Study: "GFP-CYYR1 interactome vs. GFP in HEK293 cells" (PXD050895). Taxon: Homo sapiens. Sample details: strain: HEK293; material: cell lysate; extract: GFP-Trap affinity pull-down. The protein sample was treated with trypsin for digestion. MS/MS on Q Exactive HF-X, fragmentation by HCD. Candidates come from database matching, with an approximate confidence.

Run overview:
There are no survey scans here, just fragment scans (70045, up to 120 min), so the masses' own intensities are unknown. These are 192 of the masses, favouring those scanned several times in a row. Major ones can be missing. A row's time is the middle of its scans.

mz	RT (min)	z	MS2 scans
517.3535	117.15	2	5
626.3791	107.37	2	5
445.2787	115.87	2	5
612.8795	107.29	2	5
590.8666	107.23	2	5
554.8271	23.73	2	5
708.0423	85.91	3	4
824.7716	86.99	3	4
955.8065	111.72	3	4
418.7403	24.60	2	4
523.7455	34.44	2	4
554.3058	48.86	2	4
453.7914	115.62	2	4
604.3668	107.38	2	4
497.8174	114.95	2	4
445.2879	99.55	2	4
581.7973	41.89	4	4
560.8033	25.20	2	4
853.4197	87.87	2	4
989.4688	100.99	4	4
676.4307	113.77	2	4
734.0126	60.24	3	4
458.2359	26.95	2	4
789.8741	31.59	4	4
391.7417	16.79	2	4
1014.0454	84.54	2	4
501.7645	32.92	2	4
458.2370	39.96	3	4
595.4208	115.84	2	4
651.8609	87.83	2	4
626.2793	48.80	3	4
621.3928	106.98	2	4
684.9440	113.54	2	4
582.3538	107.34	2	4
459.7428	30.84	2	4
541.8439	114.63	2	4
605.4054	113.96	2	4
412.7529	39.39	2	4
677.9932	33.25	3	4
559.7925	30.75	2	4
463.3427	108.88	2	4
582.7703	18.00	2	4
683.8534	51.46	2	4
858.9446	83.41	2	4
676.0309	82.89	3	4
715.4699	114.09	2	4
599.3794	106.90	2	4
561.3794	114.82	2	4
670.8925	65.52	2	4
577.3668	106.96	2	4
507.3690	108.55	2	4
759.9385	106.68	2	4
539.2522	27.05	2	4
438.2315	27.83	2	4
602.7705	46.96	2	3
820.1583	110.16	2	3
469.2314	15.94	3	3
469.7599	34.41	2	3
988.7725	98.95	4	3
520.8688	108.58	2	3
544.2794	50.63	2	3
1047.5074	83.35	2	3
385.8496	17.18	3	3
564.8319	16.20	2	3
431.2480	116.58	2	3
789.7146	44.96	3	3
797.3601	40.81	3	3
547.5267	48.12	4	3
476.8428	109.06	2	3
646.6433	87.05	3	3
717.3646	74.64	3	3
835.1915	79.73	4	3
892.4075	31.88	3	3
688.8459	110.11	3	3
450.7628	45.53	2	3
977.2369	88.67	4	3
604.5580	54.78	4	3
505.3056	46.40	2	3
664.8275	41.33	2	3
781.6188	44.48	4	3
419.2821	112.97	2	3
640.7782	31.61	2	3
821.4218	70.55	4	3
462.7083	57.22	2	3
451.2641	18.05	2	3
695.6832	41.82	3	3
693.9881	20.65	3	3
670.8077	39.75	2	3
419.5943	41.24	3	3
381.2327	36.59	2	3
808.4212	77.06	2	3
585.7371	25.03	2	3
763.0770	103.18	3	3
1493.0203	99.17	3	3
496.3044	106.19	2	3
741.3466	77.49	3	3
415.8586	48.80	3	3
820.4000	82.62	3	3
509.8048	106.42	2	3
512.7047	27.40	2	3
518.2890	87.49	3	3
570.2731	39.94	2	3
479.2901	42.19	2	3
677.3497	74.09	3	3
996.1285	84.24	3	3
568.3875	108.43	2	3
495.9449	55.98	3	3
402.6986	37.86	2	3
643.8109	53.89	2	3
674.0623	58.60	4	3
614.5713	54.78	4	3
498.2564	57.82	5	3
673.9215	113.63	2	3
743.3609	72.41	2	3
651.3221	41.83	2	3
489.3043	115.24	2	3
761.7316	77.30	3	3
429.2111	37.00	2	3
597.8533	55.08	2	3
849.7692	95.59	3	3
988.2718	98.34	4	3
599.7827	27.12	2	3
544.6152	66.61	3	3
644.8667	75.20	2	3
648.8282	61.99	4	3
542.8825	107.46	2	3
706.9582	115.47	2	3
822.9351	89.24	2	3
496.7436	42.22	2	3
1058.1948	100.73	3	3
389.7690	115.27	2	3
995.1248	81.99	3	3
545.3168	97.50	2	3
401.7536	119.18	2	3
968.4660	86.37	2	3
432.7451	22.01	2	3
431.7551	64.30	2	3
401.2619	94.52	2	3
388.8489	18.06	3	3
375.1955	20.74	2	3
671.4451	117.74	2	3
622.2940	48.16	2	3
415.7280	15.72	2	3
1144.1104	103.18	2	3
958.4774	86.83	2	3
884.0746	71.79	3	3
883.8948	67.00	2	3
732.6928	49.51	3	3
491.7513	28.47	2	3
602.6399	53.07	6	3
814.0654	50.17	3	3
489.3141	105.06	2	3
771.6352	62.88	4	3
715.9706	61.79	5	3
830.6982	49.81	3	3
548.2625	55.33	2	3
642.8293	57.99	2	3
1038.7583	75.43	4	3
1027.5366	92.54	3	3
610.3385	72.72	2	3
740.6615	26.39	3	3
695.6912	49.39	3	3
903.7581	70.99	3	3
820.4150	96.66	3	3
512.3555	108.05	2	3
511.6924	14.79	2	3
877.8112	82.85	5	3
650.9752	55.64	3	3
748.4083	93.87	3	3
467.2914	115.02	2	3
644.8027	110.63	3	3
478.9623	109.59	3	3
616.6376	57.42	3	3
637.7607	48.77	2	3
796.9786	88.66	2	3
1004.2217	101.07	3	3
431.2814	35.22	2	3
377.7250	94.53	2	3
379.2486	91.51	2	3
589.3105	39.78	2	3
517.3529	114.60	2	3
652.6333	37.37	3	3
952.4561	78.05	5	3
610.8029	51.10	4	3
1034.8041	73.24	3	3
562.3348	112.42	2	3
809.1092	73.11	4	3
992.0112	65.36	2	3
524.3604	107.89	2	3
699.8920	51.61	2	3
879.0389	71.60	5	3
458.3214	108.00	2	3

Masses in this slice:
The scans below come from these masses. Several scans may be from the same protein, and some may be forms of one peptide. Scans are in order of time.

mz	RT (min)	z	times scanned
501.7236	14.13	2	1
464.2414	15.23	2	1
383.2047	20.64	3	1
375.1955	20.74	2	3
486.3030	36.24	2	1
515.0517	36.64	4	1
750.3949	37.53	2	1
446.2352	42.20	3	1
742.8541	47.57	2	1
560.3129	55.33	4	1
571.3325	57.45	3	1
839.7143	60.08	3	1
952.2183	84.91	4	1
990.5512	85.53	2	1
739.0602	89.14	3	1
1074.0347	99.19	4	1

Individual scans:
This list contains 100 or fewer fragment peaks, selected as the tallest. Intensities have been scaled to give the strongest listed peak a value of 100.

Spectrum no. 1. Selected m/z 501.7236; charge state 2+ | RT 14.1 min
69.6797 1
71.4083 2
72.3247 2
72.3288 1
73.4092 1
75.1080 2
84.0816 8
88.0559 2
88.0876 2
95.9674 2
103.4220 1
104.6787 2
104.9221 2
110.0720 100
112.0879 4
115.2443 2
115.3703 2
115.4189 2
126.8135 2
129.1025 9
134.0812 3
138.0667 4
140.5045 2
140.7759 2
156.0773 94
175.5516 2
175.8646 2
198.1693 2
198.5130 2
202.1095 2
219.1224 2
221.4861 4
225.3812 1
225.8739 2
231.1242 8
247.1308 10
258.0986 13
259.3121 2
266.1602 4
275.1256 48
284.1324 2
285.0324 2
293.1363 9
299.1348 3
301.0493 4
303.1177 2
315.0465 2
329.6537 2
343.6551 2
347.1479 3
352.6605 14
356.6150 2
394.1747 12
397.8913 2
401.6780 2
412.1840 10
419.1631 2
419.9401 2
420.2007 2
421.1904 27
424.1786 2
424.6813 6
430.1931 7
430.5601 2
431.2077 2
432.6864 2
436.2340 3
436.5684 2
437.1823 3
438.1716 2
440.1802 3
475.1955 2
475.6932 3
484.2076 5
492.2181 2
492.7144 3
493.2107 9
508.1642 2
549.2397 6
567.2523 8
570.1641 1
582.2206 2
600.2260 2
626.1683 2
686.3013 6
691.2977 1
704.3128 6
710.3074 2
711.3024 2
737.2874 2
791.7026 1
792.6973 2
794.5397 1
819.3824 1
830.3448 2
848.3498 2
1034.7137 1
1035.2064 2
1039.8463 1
Ion assignments: no assignments
Sequence: none found

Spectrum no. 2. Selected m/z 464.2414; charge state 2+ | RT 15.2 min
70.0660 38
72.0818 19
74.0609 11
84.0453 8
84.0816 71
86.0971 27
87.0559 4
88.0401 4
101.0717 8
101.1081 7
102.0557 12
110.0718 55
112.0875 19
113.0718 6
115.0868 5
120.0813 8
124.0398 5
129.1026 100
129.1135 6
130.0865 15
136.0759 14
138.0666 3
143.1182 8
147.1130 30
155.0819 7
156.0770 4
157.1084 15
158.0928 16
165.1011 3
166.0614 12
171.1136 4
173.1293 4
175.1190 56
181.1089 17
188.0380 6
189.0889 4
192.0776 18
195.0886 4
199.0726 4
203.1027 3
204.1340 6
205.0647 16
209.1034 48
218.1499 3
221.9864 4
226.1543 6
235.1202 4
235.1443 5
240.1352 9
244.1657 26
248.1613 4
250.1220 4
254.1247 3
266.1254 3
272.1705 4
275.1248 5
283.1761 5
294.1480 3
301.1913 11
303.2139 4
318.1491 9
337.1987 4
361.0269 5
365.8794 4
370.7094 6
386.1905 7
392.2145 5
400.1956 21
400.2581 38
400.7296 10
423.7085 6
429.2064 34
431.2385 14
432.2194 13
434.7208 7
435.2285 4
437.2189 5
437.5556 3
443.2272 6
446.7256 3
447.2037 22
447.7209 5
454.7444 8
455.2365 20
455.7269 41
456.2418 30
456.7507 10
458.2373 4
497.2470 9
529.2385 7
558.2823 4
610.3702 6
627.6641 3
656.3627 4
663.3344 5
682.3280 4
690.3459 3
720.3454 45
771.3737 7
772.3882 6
Ion assignments:
- 175.1190: y1
- 431.2385: y4
- 771.3737: y7
- 386.1905: y7^2+
- 497.2470: b4
- 682.3280: b6
- 157.1084: y1-H2O
- 158.0928: y1-NH3
- 529.2385: y5-NH3
- 129.1135: a1
- 455.2365: p-H2O^2+
- 455.7269: p-NH3^2+
- 70.0660: imm P
- 84.0453: imm Q-NH3
- 88.0401: imm D
- 101.0717: imm Q
- 112.0875: imm R-NH3
Sequence: RPQDGQAR, high

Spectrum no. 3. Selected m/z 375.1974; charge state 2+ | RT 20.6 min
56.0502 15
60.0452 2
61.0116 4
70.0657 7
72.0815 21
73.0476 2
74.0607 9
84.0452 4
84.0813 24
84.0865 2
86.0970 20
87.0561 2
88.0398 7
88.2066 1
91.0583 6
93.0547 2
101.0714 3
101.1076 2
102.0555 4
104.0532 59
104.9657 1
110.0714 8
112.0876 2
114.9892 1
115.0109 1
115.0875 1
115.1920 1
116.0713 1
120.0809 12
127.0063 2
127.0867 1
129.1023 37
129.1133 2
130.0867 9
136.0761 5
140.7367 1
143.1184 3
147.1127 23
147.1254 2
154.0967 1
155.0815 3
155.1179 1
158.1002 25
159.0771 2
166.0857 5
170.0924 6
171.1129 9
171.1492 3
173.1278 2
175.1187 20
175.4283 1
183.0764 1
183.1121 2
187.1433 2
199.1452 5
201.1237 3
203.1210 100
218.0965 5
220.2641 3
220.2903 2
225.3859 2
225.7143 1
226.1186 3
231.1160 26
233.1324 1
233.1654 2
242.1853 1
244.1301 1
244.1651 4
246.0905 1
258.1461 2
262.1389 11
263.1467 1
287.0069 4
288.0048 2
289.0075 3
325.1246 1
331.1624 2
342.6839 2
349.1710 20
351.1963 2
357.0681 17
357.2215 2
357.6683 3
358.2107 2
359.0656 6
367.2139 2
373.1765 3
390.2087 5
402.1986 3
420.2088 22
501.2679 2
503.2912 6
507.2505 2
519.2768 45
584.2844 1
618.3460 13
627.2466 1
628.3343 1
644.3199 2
Ion assignments:
- 147.1127: y1
- 262.1389: y2
- 349.1710: y3
- 420.2088: y4
- 519.2768: y5
- 618.3460: y6
- 231.1160: b2
- 129.1023: y1-H2O
- 130.0867: y1-NH3
- 244.1301: y2-H2O
- 331.1624: y3-H2O
- 402.1986: y4-H2O
- 501.2679: y5-H2O
- 203.1210: a2
- 143.1184: int(VA-CO)
- 159.0771: int(AS)
- 171.1129: int(VA)
- 171.1492: int(VV-CO)
- 199.1452: int(VV)
- 258.1461: int(VAS)
- 60.0452: imm S
- 72.0815: imm V
- 84.0813: imm K-NH3
- 88.0398: imm D
- 101.1076: imm K
- 104.0532: imm M
Sequence: MVVASDK, very high

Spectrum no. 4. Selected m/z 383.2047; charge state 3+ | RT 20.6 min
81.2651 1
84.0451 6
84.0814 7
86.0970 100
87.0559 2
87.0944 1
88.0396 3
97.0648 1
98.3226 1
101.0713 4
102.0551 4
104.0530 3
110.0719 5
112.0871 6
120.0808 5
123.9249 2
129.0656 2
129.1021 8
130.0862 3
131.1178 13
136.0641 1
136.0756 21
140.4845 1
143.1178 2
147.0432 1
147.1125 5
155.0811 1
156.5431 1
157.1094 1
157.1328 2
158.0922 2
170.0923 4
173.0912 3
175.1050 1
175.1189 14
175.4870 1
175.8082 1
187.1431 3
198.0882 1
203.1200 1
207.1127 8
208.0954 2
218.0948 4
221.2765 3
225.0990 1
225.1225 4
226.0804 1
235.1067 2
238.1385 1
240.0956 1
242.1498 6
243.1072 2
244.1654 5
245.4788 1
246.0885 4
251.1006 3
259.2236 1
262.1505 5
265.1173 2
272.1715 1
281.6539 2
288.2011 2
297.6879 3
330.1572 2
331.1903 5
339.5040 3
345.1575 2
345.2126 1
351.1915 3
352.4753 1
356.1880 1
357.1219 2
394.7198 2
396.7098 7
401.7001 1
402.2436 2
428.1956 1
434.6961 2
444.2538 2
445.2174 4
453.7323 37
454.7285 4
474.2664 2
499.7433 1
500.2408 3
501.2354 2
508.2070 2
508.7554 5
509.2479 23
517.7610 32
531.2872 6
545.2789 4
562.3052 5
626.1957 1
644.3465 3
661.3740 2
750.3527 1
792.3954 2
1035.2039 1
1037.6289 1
Ion assignments:
- 175.1189: y1
- 238.1385: y4^2+
- 562.3052: y5
- 281.6539: y5^2+
- 661.3740: y6
- 331.1903: y6^2+
- 396.7098: y7^2+
- 453.7323: y8^2+
- 517.7610: y9^2+
- 242.1498: b2
- 157.1094: y1-H2O
- 158.0922: y1-NH3
- 545.2789: y5-NH3
- 644.3465: y6-NH3
- 445.2174: y8-NH3^2+
- 508.7554: y9-H2O^2+
- 509.2479: y9-NH3^2+
- 225.1225: b2-NH3
- 218.0948: int(NM-CO)
- 243.1072: int(QN)
- 246.0885: int(NM)
- 345.1575: int(NMV)
- 84.0451: imm Q-NH3
- 86.0970: imm L/I
- 87.0559: imm N
- 101.0713: imm Q
- 104.0530: imm M
- 112.0871: imm R-NH3
Sequence: IQNMVSSGRR, very high

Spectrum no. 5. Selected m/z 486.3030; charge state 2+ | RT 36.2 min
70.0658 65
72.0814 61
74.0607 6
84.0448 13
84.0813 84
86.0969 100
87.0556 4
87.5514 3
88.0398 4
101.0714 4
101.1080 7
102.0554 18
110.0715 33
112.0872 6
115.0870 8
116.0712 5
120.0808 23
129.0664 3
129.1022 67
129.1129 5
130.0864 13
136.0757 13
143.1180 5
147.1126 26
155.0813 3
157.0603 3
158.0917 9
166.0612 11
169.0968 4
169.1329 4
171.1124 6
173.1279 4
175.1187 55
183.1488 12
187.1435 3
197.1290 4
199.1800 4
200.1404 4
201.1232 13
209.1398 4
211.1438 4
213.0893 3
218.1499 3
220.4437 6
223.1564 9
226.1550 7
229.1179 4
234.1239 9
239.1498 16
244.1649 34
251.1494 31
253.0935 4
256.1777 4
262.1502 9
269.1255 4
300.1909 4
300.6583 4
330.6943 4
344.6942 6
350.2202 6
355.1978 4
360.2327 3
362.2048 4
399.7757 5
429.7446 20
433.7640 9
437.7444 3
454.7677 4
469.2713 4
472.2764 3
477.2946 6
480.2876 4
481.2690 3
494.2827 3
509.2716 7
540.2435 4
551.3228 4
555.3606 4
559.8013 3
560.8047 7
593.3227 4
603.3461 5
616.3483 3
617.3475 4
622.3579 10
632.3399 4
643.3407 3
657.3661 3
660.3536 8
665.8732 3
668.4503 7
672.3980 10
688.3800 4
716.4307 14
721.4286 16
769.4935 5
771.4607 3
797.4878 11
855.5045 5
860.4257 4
Ion assignments:
- 175.1187: y1
- 603.3461: y5
- 716.4307: y6
- 256.1777: b2
- 555.3606: b5
- 668.4503: b6
- 797.4878: b7
- 158.0917: y1-NH3
- 855.5045: y7-NH3
- 239.1498: b2-NH3
- 769.4935: a7
- 477.2946: p-H2O^2+
- 300.1909: int(LSV)
- 72.0814: imm V
- 84.0448: imm E-H2O
- 86.0969: imm L/I
- 102.0554: imm E
- 112.0872: imm R-NH3
- 129.1129: imm R
Sequence: VRLSVLER, very high
Likely also present: KPLPDHVSIVEPK, 3+, precursor 486.95. Ions: y1 147.1126, b2 226.1550, y2 244.1649, y4 472.2764, b5 551.3228, b6 688.3800, y7 771.4607

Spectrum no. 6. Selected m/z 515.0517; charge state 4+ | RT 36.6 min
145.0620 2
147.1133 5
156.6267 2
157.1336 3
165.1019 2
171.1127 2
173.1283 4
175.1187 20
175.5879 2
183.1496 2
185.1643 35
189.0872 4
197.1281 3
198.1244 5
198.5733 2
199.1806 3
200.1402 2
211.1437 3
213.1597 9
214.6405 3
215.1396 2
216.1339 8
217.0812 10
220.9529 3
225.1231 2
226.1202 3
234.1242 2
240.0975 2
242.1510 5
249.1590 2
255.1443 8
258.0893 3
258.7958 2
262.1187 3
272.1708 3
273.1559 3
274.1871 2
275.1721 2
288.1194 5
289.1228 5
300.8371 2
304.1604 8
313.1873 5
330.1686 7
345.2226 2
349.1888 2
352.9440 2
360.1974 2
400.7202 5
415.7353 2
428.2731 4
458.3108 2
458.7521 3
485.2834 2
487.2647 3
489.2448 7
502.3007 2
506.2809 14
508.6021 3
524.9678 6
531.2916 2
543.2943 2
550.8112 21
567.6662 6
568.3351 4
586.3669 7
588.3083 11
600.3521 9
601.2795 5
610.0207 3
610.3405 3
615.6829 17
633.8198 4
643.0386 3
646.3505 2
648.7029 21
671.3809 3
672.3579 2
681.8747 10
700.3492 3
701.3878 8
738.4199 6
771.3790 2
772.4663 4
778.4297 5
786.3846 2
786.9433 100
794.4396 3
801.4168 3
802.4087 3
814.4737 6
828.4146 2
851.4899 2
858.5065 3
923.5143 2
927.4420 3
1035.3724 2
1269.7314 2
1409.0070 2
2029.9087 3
Ion assignments:
- 175.1187: y1
- 304.1604: y2
- 458.7521: y7^2+
- 550.8112: y9^2+
- 600.3521: y10^2+
- 681.8747: y11^2+
- 738.4199: y12^2+
- 786.9433: y13^2+
- 524.9678: y13^3+
- 567.6662: y14^3+
- 615.6829: y16^3+
- 648.7029: y17^3+
- 213.1597: b2
- 858.5065: b8
- 543.2943: y4-H2O
- 506.2809: y8-H2O^2+
- 778.4297: y13-NH3^2+
- 185.1643: a2
- 145.0620: int(GS)
- 171.1127: int(VA)
- 183.1496: int(PL-CO)
- 198.1244: int(SK-H2O)
- 211.1437: int(PL)
- 216.1339: int(SK)
- 255.1443: int(GSK-H2O)
- 273.1559: int(GSK)
- 313.1873: int(SKP)
- 502.3007: int(KPLY)
Sequence: IVGSKPLYVALAQRKEER, very high

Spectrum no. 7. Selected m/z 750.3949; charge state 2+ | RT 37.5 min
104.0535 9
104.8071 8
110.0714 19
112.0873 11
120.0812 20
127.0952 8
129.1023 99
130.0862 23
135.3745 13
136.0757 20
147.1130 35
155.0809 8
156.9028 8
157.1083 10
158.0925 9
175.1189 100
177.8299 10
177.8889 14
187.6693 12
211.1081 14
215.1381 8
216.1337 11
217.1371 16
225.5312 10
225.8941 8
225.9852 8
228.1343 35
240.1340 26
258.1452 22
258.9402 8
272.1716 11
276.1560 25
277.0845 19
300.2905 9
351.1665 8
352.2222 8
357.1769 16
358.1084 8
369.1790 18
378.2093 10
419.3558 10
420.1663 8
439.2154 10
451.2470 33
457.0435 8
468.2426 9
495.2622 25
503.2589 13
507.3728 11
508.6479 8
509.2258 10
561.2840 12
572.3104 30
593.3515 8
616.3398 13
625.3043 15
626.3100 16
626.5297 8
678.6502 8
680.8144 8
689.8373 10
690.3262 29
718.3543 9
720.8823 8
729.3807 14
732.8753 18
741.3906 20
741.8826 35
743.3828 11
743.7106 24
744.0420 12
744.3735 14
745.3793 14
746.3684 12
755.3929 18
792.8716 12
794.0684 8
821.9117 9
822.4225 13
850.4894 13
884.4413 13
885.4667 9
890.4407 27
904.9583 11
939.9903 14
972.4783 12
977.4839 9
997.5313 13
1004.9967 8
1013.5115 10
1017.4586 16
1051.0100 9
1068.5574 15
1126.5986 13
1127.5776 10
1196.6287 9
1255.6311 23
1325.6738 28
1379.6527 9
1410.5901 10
Ion assignments:
- 175.1189: y1
- 503.2589: y4
- 616.3398: y5
- 745.3793: y6
- 451.2470: y7^2+
- 572.3104: y9^2+
- 228.1343: b2
- 357.1769: b3
- 755.3929: b6
- 378.2093: b6^2+
- 884.4413: b7
- 997.5313: b8
- 1068.5574: b9
- 1196.6287: b10
- 1325.6738: b11
- 157.1083: y1-H2O
- 158.0925: y1-NH3
- 1013.5115: y8-NH3
- 1126.5986: y9-NH3
- 1255.6311: y10-NH3
- 211.1081: b2-NH3
- 741.3906: p-H2O^2+
- 741.8826: p-NH3^2+
- 112.0873: imm R-NH3
Sequence: VQELERELAQER, very high

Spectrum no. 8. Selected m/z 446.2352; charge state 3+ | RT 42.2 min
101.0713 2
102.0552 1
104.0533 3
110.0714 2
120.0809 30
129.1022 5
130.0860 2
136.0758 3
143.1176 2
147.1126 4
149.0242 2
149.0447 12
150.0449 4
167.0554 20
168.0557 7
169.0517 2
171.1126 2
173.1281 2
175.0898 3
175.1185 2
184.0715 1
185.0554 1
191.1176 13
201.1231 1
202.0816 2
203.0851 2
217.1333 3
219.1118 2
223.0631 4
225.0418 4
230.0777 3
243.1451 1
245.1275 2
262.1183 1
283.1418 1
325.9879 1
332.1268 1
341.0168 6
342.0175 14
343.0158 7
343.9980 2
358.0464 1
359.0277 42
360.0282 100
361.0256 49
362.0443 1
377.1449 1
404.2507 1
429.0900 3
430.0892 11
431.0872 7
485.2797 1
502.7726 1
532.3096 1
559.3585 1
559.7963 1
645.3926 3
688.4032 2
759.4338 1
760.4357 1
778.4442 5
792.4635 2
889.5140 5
Ion assignments:
- 147.1126: y1
- 404.2507: y3
- 532.3096: y4
- 645.3926: y5
- 792.4635: y6
- 889.5140: y7
- 502.7726: y8^2+
- 559.7963: y9^2+
- 219.1118: b2
- 129.1022: y1-H2O
- 130.0860: y1-NH3
- 191.1176: a2
- 101.0713: imm Q
- 102.0552: imm E
- 120.0809: imm F
Sequence: AFNDPFIQKEK, very high

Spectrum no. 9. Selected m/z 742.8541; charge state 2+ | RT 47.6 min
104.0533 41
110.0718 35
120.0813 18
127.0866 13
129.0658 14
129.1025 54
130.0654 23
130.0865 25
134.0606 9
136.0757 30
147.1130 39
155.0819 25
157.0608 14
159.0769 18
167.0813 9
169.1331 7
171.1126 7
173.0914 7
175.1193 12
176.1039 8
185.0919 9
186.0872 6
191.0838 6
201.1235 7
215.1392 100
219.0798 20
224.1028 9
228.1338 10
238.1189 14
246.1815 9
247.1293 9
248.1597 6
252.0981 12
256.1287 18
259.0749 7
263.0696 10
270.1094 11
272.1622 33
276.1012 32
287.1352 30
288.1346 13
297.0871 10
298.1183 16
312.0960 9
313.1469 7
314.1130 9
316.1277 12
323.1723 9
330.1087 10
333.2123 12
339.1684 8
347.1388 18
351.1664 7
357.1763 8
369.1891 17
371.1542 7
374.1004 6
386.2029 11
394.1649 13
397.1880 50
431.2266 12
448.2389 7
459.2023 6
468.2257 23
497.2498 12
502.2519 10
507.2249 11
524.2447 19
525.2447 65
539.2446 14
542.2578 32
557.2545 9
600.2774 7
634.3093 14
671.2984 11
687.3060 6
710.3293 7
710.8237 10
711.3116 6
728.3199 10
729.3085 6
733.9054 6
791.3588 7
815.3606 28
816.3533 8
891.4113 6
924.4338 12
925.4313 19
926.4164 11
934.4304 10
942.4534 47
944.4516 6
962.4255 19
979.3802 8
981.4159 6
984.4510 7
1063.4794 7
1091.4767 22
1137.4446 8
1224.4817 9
Ion assignments:
- 215.1392: y2
- 272.1622: y3
- 386.2029: y4
- 942.4534: y10
- 159.0769: b2
- 287.1352: b3
- 542.2578: b6
- 925.4313: y10-NH3
- 270.1094: b3-NH3
- 524.2447: b6-H2O
- 238.1189: int(PSA-H2O)
- 256.1287: int(PSA)
- 371.1542: int(PGDT)
- 557.2545: int(PGDTSV)
- 525.2447: b6-H2O isotope
Sequence: TGQPSAPGDTSVNGPV with an M+1 precursor, moderate
Likely also present: RAGGEESQFEM(+15.99)DI, 2+, precursor 742.82. Ions: y2 247.1293, y3 394.1649, b6 600.2774, b7 687.3060, b8 815.3606, b10 1091.4767

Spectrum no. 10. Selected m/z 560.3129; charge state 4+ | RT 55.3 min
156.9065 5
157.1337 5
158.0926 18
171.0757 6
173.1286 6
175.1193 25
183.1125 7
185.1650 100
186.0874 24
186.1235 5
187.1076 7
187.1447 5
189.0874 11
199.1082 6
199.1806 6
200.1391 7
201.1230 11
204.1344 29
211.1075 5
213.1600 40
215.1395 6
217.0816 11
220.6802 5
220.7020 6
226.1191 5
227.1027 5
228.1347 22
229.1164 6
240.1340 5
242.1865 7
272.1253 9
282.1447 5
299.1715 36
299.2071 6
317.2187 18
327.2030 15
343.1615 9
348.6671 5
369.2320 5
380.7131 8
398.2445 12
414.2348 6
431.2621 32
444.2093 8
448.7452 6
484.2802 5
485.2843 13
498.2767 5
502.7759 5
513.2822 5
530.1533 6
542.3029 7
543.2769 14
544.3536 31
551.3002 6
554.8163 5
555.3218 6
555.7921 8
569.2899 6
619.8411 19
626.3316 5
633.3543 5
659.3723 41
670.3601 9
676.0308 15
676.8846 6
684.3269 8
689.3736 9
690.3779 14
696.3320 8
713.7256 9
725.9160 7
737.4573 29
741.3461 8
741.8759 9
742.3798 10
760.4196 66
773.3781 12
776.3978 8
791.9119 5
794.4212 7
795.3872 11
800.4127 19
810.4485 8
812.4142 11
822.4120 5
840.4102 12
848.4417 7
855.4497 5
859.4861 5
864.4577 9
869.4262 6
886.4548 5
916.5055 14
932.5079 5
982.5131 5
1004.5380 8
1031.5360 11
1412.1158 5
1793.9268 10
Ion assignments:
- 204.1344: y2
- 317.2187: y3
- 431.2621: y4
- 659.3723: y6
- 760.4196: y7
- 380.7131: y7^2+
- 859.4861: y8
- 916.5055: y9
- 1031.5360: y10
- 800.4127: y15^2+
- 864.4577: y16^2+
- 676.0308: y19^3+
- 713.7256: y20^3+
- 213.1600: b2
- 327.2030: b3
- 398.2445: b4
- 554.8163: b10^2+
- 690.3779: b13^2+
- 186.1235: y2-H2O
- 187.1076: y2-NH3
- 414.2348: y4-NH3
- 855.4497: y16-H2O^2+
- 1004.5380: y19-H2O^2+
- 185.1650: a2
- 299.2071: a3
- 158.0926: int(NA-CO)
- 173.1286: int(VT-CO)
- 183.1125: int(VT-H2O)
- 186.0874: int(NA)
- 189.0874: int(TD-CO)
- 199.1082: int(PE-CO)
- 200.1391: int(LN-CO)
- 201.1230: int(VT)
- 217.0816: int(TD)
- 227.1027: int(PE)
- 228.1347: int(LN)
- 229.1164: int(DI)
- 242.1865: int(LK)
- 272.1253: int(VDG)
- 299.1715: int(LNA)
- 343.1615: int(DIN)
- 444.2093: int(TDIN)
- 569.2899: int(PEKDV)
- 555.3218: b10^2+ isotope
Sequence: VLNALKPEKDVDGVTDINLGK, very high

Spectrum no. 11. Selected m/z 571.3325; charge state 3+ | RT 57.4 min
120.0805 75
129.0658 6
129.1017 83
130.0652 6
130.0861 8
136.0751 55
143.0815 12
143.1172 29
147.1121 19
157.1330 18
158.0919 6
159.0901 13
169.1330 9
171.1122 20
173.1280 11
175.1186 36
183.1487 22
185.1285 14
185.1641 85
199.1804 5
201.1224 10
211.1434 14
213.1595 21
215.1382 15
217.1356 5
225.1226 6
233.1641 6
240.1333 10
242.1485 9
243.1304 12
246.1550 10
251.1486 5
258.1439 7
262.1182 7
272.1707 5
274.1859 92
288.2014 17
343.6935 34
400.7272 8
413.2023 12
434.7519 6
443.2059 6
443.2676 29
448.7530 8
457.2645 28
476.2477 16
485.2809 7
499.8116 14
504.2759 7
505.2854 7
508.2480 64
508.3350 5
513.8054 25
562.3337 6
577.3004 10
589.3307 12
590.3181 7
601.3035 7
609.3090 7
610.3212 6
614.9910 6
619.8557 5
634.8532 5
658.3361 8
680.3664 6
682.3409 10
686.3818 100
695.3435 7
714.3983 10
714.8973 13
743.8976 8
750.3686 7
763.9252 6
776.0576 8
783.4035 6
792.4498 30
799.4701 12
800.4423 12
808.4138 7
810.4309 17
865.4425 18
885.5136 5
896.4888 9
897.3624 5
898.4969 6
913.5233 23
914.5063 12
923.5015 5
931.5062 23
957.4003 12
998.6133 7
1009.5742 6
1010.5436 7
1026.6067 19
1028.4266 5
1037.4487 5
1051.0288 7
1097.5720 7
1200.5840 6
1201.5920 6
Ion assignments:
- 175.1186: y1
- 274.1859: y2
- 476.2477: y4
- 589.3307: y5
- 686.3818: y6
- 343.6935: y6^2+
- 799.4701: y7
- 714.3983: y12^2+
- 763.9252: y13^2+
- 792.4498: y14^2+
- 800.4423: b7
- 400.7272: b7^2+
- 913.5233: b8
- 457.2645: b8^2+
- 1026.6067: b9
- 513.8054: b9^2+
- 562.3337: b10^2+
- 158.0919: y1-NH3
- 783.4035: b7-NH3
- 896.4888: b8-NH3
- 448.7530: b8-NH3^2+
- 1009.5742: b9-NH3
- 505.2854: b9-NH3^2+
- 998.6133: a9
- 413.2023: int(PISD)
- 120.0805: imm F
- 714.8973: y12^2+ isotope
Sequence: KGVPRDFILPISDVR, very high

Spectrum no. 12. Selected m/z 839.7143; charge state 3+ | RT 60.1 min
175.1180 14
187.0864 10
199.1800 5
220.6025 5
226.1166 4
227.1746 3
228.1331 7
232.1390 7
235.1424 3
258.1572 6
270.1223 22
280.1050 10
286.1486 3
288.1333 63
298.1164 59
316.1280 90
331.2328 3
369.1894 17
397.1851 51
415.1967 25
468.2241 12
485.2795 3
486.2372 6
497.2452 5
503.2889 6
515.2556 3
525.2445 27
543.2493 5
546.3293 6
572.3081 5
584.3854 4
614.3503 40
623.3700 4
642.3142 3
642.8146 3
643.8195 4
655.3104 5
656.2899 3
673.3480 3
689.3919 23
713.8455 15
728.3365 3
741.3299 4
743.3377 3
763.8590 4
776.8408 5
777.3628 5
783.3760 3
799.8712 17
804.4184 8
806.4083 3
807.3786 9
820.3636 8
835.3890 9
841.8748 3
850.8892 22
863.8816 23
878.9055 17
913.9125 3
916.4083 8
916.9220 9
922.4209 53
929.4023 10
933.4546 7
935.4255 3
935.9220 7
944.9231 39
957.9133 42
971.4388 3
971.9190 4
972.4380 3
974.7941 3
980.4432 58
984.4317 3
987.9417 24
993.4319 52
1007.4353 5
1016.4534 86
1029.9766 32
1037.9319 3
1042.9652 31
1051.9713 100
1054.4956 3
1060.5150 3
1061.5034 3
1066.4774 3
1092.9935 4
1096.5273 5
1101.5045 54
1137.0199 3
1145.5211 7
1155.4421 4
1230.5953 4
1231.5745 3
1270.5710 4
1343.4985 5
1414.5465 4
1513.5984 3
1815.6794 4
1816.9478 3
Ion assignments: no assignments
Sequence: no reliable match

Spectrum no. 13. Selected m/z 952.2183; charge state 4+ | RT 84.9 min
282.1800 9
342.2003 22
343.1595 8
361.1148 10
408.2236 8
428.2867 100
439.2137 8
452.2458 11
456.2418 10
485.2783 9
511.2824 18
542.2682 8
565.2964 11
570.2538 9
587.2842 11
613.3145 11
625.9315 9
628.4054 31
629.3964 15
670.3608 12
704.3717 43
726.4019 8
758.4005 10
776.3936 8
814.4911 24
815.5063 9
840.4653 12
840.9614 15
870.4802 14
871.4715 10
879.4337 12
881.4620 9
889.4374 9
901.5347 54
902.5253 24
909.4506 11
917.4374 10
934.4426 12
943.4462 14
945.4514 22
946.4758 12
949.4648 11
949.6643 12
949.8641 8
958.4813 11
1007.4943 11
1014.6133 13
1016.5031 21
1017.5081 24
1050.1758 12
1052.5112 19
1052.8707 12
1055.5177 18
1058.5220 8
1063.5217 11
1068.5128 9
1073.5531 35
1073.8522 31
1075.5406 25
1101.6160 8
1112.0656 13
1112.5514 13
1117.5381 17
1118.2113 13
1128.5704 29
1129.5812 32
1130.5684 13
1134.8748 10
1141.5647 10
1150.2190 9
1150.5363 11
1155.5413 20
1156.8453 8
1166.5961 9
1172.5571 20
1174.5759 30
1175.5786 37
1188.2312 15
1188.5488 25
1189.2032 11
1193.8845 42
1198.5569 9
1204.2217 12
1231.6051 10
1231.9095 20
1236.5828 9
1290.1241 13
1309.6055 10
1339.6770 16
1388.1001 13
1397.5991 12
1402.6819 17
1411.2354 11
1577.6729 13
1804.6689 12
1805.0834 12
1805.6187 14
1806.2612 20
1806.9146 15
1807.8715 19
Ion assignments:
- 428.2867: y4
- 628.4054: y6
- 814.4911: y8
- 901.5347: y9
- 1014.6133: y10
- 879.4337: y17^2+
- 1236.5828: y23^2+
- 1050.1758: y28^3+
- 1073.8522: y29^3+
- 1117.5381: y30^3+
- 1155.5413: y31^3+
- 1193.8845: y32^3+
- 1231.6051: y33^3+
- 342.2003: b3
- 456.2418: b4
- 587.2842: b5
- 934.4426: b8
- 1112.5514: y21-H2O^2+
- 439.2137: b4-NH3
- 570.2538: b5-NH3
- 1388.1001: b24-NH3^2+
- 282.1800: int(PLA)
- 343.1595: int(LDN)
- 361.1148: int(DNM)
Sequence: LLDNMAEFFRPTEQDLQHGNSM(+15.99)NSLSSVSLPLAK, high

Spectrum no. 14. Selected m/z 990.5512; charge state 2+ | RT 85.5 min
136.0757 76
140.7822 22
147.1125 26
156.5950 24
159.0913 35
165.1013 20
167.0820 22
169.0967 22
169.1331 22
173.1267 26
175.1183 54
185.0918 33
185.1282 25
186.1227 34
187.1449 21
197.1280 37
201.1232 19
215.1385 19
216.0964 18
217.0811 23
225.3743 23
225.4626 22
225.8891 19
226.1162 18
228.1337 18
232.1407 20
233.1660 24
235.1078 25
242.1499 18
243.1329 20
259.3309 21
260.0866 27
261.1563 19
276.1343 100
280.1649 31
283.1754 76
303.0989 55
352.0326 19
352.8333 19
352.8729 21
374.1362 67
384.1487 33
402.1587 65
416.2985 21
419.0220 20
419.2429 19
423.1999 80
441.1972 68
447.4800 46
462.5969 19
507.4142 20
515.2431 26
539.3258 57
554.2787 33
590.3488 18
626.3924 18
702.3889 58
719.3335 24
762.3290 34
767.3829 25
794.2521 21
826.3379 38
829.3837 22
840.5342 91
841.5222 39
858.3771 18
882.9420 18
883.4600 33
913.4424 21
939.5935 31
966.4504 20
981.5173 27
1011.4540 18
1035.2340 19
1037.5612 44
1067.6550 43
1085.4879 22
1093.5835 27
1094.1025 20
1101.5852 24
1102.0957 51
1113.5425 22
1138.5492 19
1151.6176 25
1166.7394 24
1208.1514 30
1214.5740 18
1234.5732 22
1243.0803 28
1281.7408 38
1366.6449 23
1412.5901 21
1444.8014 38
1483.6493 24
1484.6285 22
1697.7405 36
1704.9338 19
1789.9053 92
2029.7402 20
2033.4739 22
Ion assignments:
- 175.1183: y1
- 416.2985: y3
- 840.5342: y7
- 939.5935: y8
- 1067.6550: y9
- 1166.7394: y10
- 1281.7408: y11
- 1444.8014: y12
- 276.1343: b2
- 423.1999: b3
- 913.4424: b7
- 136.0757: imm Y
Sequence: FQFLYDVQVPIVDKIR, very high

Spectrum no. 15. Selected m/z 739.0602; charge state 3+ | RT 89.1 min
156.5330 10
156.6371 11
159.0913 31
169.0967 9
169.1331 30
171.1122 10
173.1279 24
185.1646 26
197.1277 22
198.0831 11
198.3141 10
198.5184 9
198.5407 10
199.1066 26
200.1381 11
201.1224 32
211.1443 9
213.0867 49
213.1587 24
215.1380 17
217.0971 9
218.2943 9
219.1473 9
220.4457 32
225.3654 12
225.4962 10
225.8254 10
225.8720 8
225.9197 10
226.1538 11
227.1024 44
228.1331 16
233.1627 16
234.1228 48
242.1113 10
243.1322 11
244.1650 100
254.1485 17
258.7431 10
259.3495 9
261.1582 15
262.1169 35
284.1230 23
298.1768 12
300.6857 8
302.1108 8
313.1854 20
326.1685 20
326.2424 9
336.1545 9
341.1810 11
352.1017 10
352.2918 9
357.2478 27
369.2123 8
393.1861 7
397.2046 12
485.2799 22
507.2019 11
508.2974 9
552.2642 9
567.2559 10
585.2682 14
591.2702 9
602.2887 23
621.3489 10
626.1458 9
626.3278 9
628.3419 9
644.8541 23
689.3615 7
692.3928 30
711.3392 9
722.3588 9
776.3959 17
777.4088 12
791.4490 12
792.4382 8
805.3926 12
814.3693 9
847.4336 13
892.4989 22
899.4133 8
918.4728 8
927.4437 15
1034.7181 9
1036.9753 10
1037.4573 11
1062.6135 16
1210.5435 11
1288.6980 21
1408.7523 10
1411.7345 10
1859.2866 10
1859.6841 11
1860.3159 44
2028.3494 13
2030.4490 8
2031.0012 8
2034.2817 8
Ion assignments:
- 244.1650: y2
- 357.2478: y3
- 621.3489: y5
- 692.3928: y6
- 791.4490: y7
- 892.4989: y8
- 1062.6135: y10
- 1288.6980: y12
- 644.8541: y12^2+
- 262.1169: b2
- 602.2887: b6
- 814.3693: b8
- 927.4437: b9
- 1210.5435: b12
- 226.1538: y2-H2O
- 585.2682: b6-NH3
- 234.1228: a2
- 242.1113: int(SGP)
- 254.1485: int(GPV)
- 284.1230: int(PEG)
- 326.1685: int(PDL)
- 336.1545: int(AYT)
- 341.1810: int(SGPV)
- 397.2046: int(LPEG)
- 552.2642: int(PDLPE)
Sequence: NFSGPVPDLPEGITVAYTIPK, very high

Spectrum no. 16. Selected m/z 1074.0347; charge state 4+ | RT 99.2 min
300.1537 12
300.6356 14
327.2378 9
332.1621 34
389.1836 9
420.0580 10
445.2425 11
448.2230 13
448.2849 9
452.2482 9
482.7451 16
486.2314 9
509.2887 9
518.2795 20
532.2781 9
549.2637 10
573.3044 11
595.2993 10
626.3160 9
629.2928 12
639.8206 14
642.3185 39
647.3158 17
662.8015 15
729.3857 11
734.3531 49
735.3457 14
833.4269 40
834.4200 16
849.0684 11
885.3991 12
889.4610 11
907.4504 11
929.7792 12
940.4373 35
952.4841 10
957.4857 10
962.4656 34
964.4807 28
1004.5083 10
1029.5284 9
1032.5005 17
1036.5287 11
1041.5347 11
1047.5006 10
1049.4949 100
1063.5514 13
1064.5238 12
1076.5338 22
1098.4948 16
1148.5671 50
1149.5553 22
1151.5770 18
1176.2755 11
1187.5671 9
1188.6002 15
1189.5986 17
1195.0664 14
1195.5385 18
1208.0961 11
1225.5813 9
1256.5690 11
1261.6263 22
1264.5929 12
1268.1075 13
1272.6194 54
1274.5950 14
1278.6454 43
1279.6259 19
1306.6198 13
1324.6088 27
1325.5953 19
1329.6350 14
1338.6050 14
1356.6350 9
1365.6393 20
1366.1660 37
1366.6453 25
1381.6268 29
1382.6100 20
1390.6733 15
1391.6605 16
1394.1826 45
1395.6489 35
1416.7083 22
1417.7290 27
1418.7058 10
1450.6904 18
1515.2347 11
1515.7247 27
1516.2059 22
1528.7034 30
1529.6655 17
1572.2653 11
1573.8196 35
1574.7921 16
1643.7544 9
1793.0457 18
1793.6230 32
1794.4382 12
Ion assignments:
- 518.2795: y4
- 647.3158: y5
- 734.3531: y6
- 833.4269: y7
- 962.4656: y8
- 1049.4949: y9
- 1148.5671: y10
- 1390.6733: y12
- 729.3857: b19^3+
- 1208.0961: b21^2+
- 1272.6194: b22^2+
- 1365.6393: b23^2+
- 1394.1826: b24^2+
- 929.7792: b24^3+
- 1450.6904: b25^2+
- 1515.2347: b26^2+
- 1356.6350: b23-H2O^2+
- 300.1537: int(GIE)
- 486.2314: int(EWGI)
- 1515.7247: b26^2+ isotope
Sequence: VAALPKQEVIQEEEEIIHEDNEWGIELVSEVSEEELK with an M+3 precursor, high

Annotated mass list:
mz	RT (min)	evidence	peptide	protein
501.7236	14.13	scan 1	unknown	-
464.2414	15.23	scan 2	RPQDGQAR	MTHFD1L
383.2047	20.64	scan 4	IQNMVSSGRR	MTHFD1L
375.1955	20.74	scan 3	MVVASDK	MTHFD1L
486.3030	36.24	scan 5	VRLSVLER	MTHFD1L
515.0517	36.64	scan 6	IVGSKPLYVALAQRKEER	PABPC4
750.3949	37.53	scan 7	VQELERELAQER	UBA5
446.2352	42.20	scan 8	AFNDPFIQKEK	HSPH1
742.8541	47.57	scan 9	TGQPSAPGDTSVNGPV with an M+1 precursor (uncertain)	PPP6R3, if the peptide is right
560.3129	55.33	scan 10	VLNALKPEKDVDGVTDINLGK	MTHFD1L
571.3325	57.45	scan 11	KGVPRDFILPISDVR	MTHFD1L
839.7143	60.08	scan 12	unknown	-
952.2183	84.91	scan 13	LLDNMAEFFRPTEQDLQHGNSM(+15.99)NSLSSVSLPLAK	PEX3
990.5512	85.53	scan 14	FQFLYDVQVPIVDKIR	MTHFD1L
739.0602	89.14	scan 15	NFSGPVPDLPEGITVAYTIPK	UBA5
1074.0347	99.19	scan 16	VAALPKQEVIQEEEEIIHEDNEWGIELVSEVSEEELK with an M+3 precursor	UBA5

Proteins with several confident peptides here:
- Scans 2, 3, 4, 5, 10, 11 and 14: 7 peptides of Monofunctional C1-tetrahydrofolate synthase, mitochondrial (MTHFD1L, Q6UB35). These scans cover residues 51-58, 169-189, 327-336, 398-405, 632-638, 855-870 and 921-935 of its 978 residues.
- Scans 7, 15 and 16: 3 peptides of Ubiquitin-like modifier-activating enzyme 5 (UBA5, Q9GZZ9). These scans cover residues 12-23 and 319-376 of its 404 residues.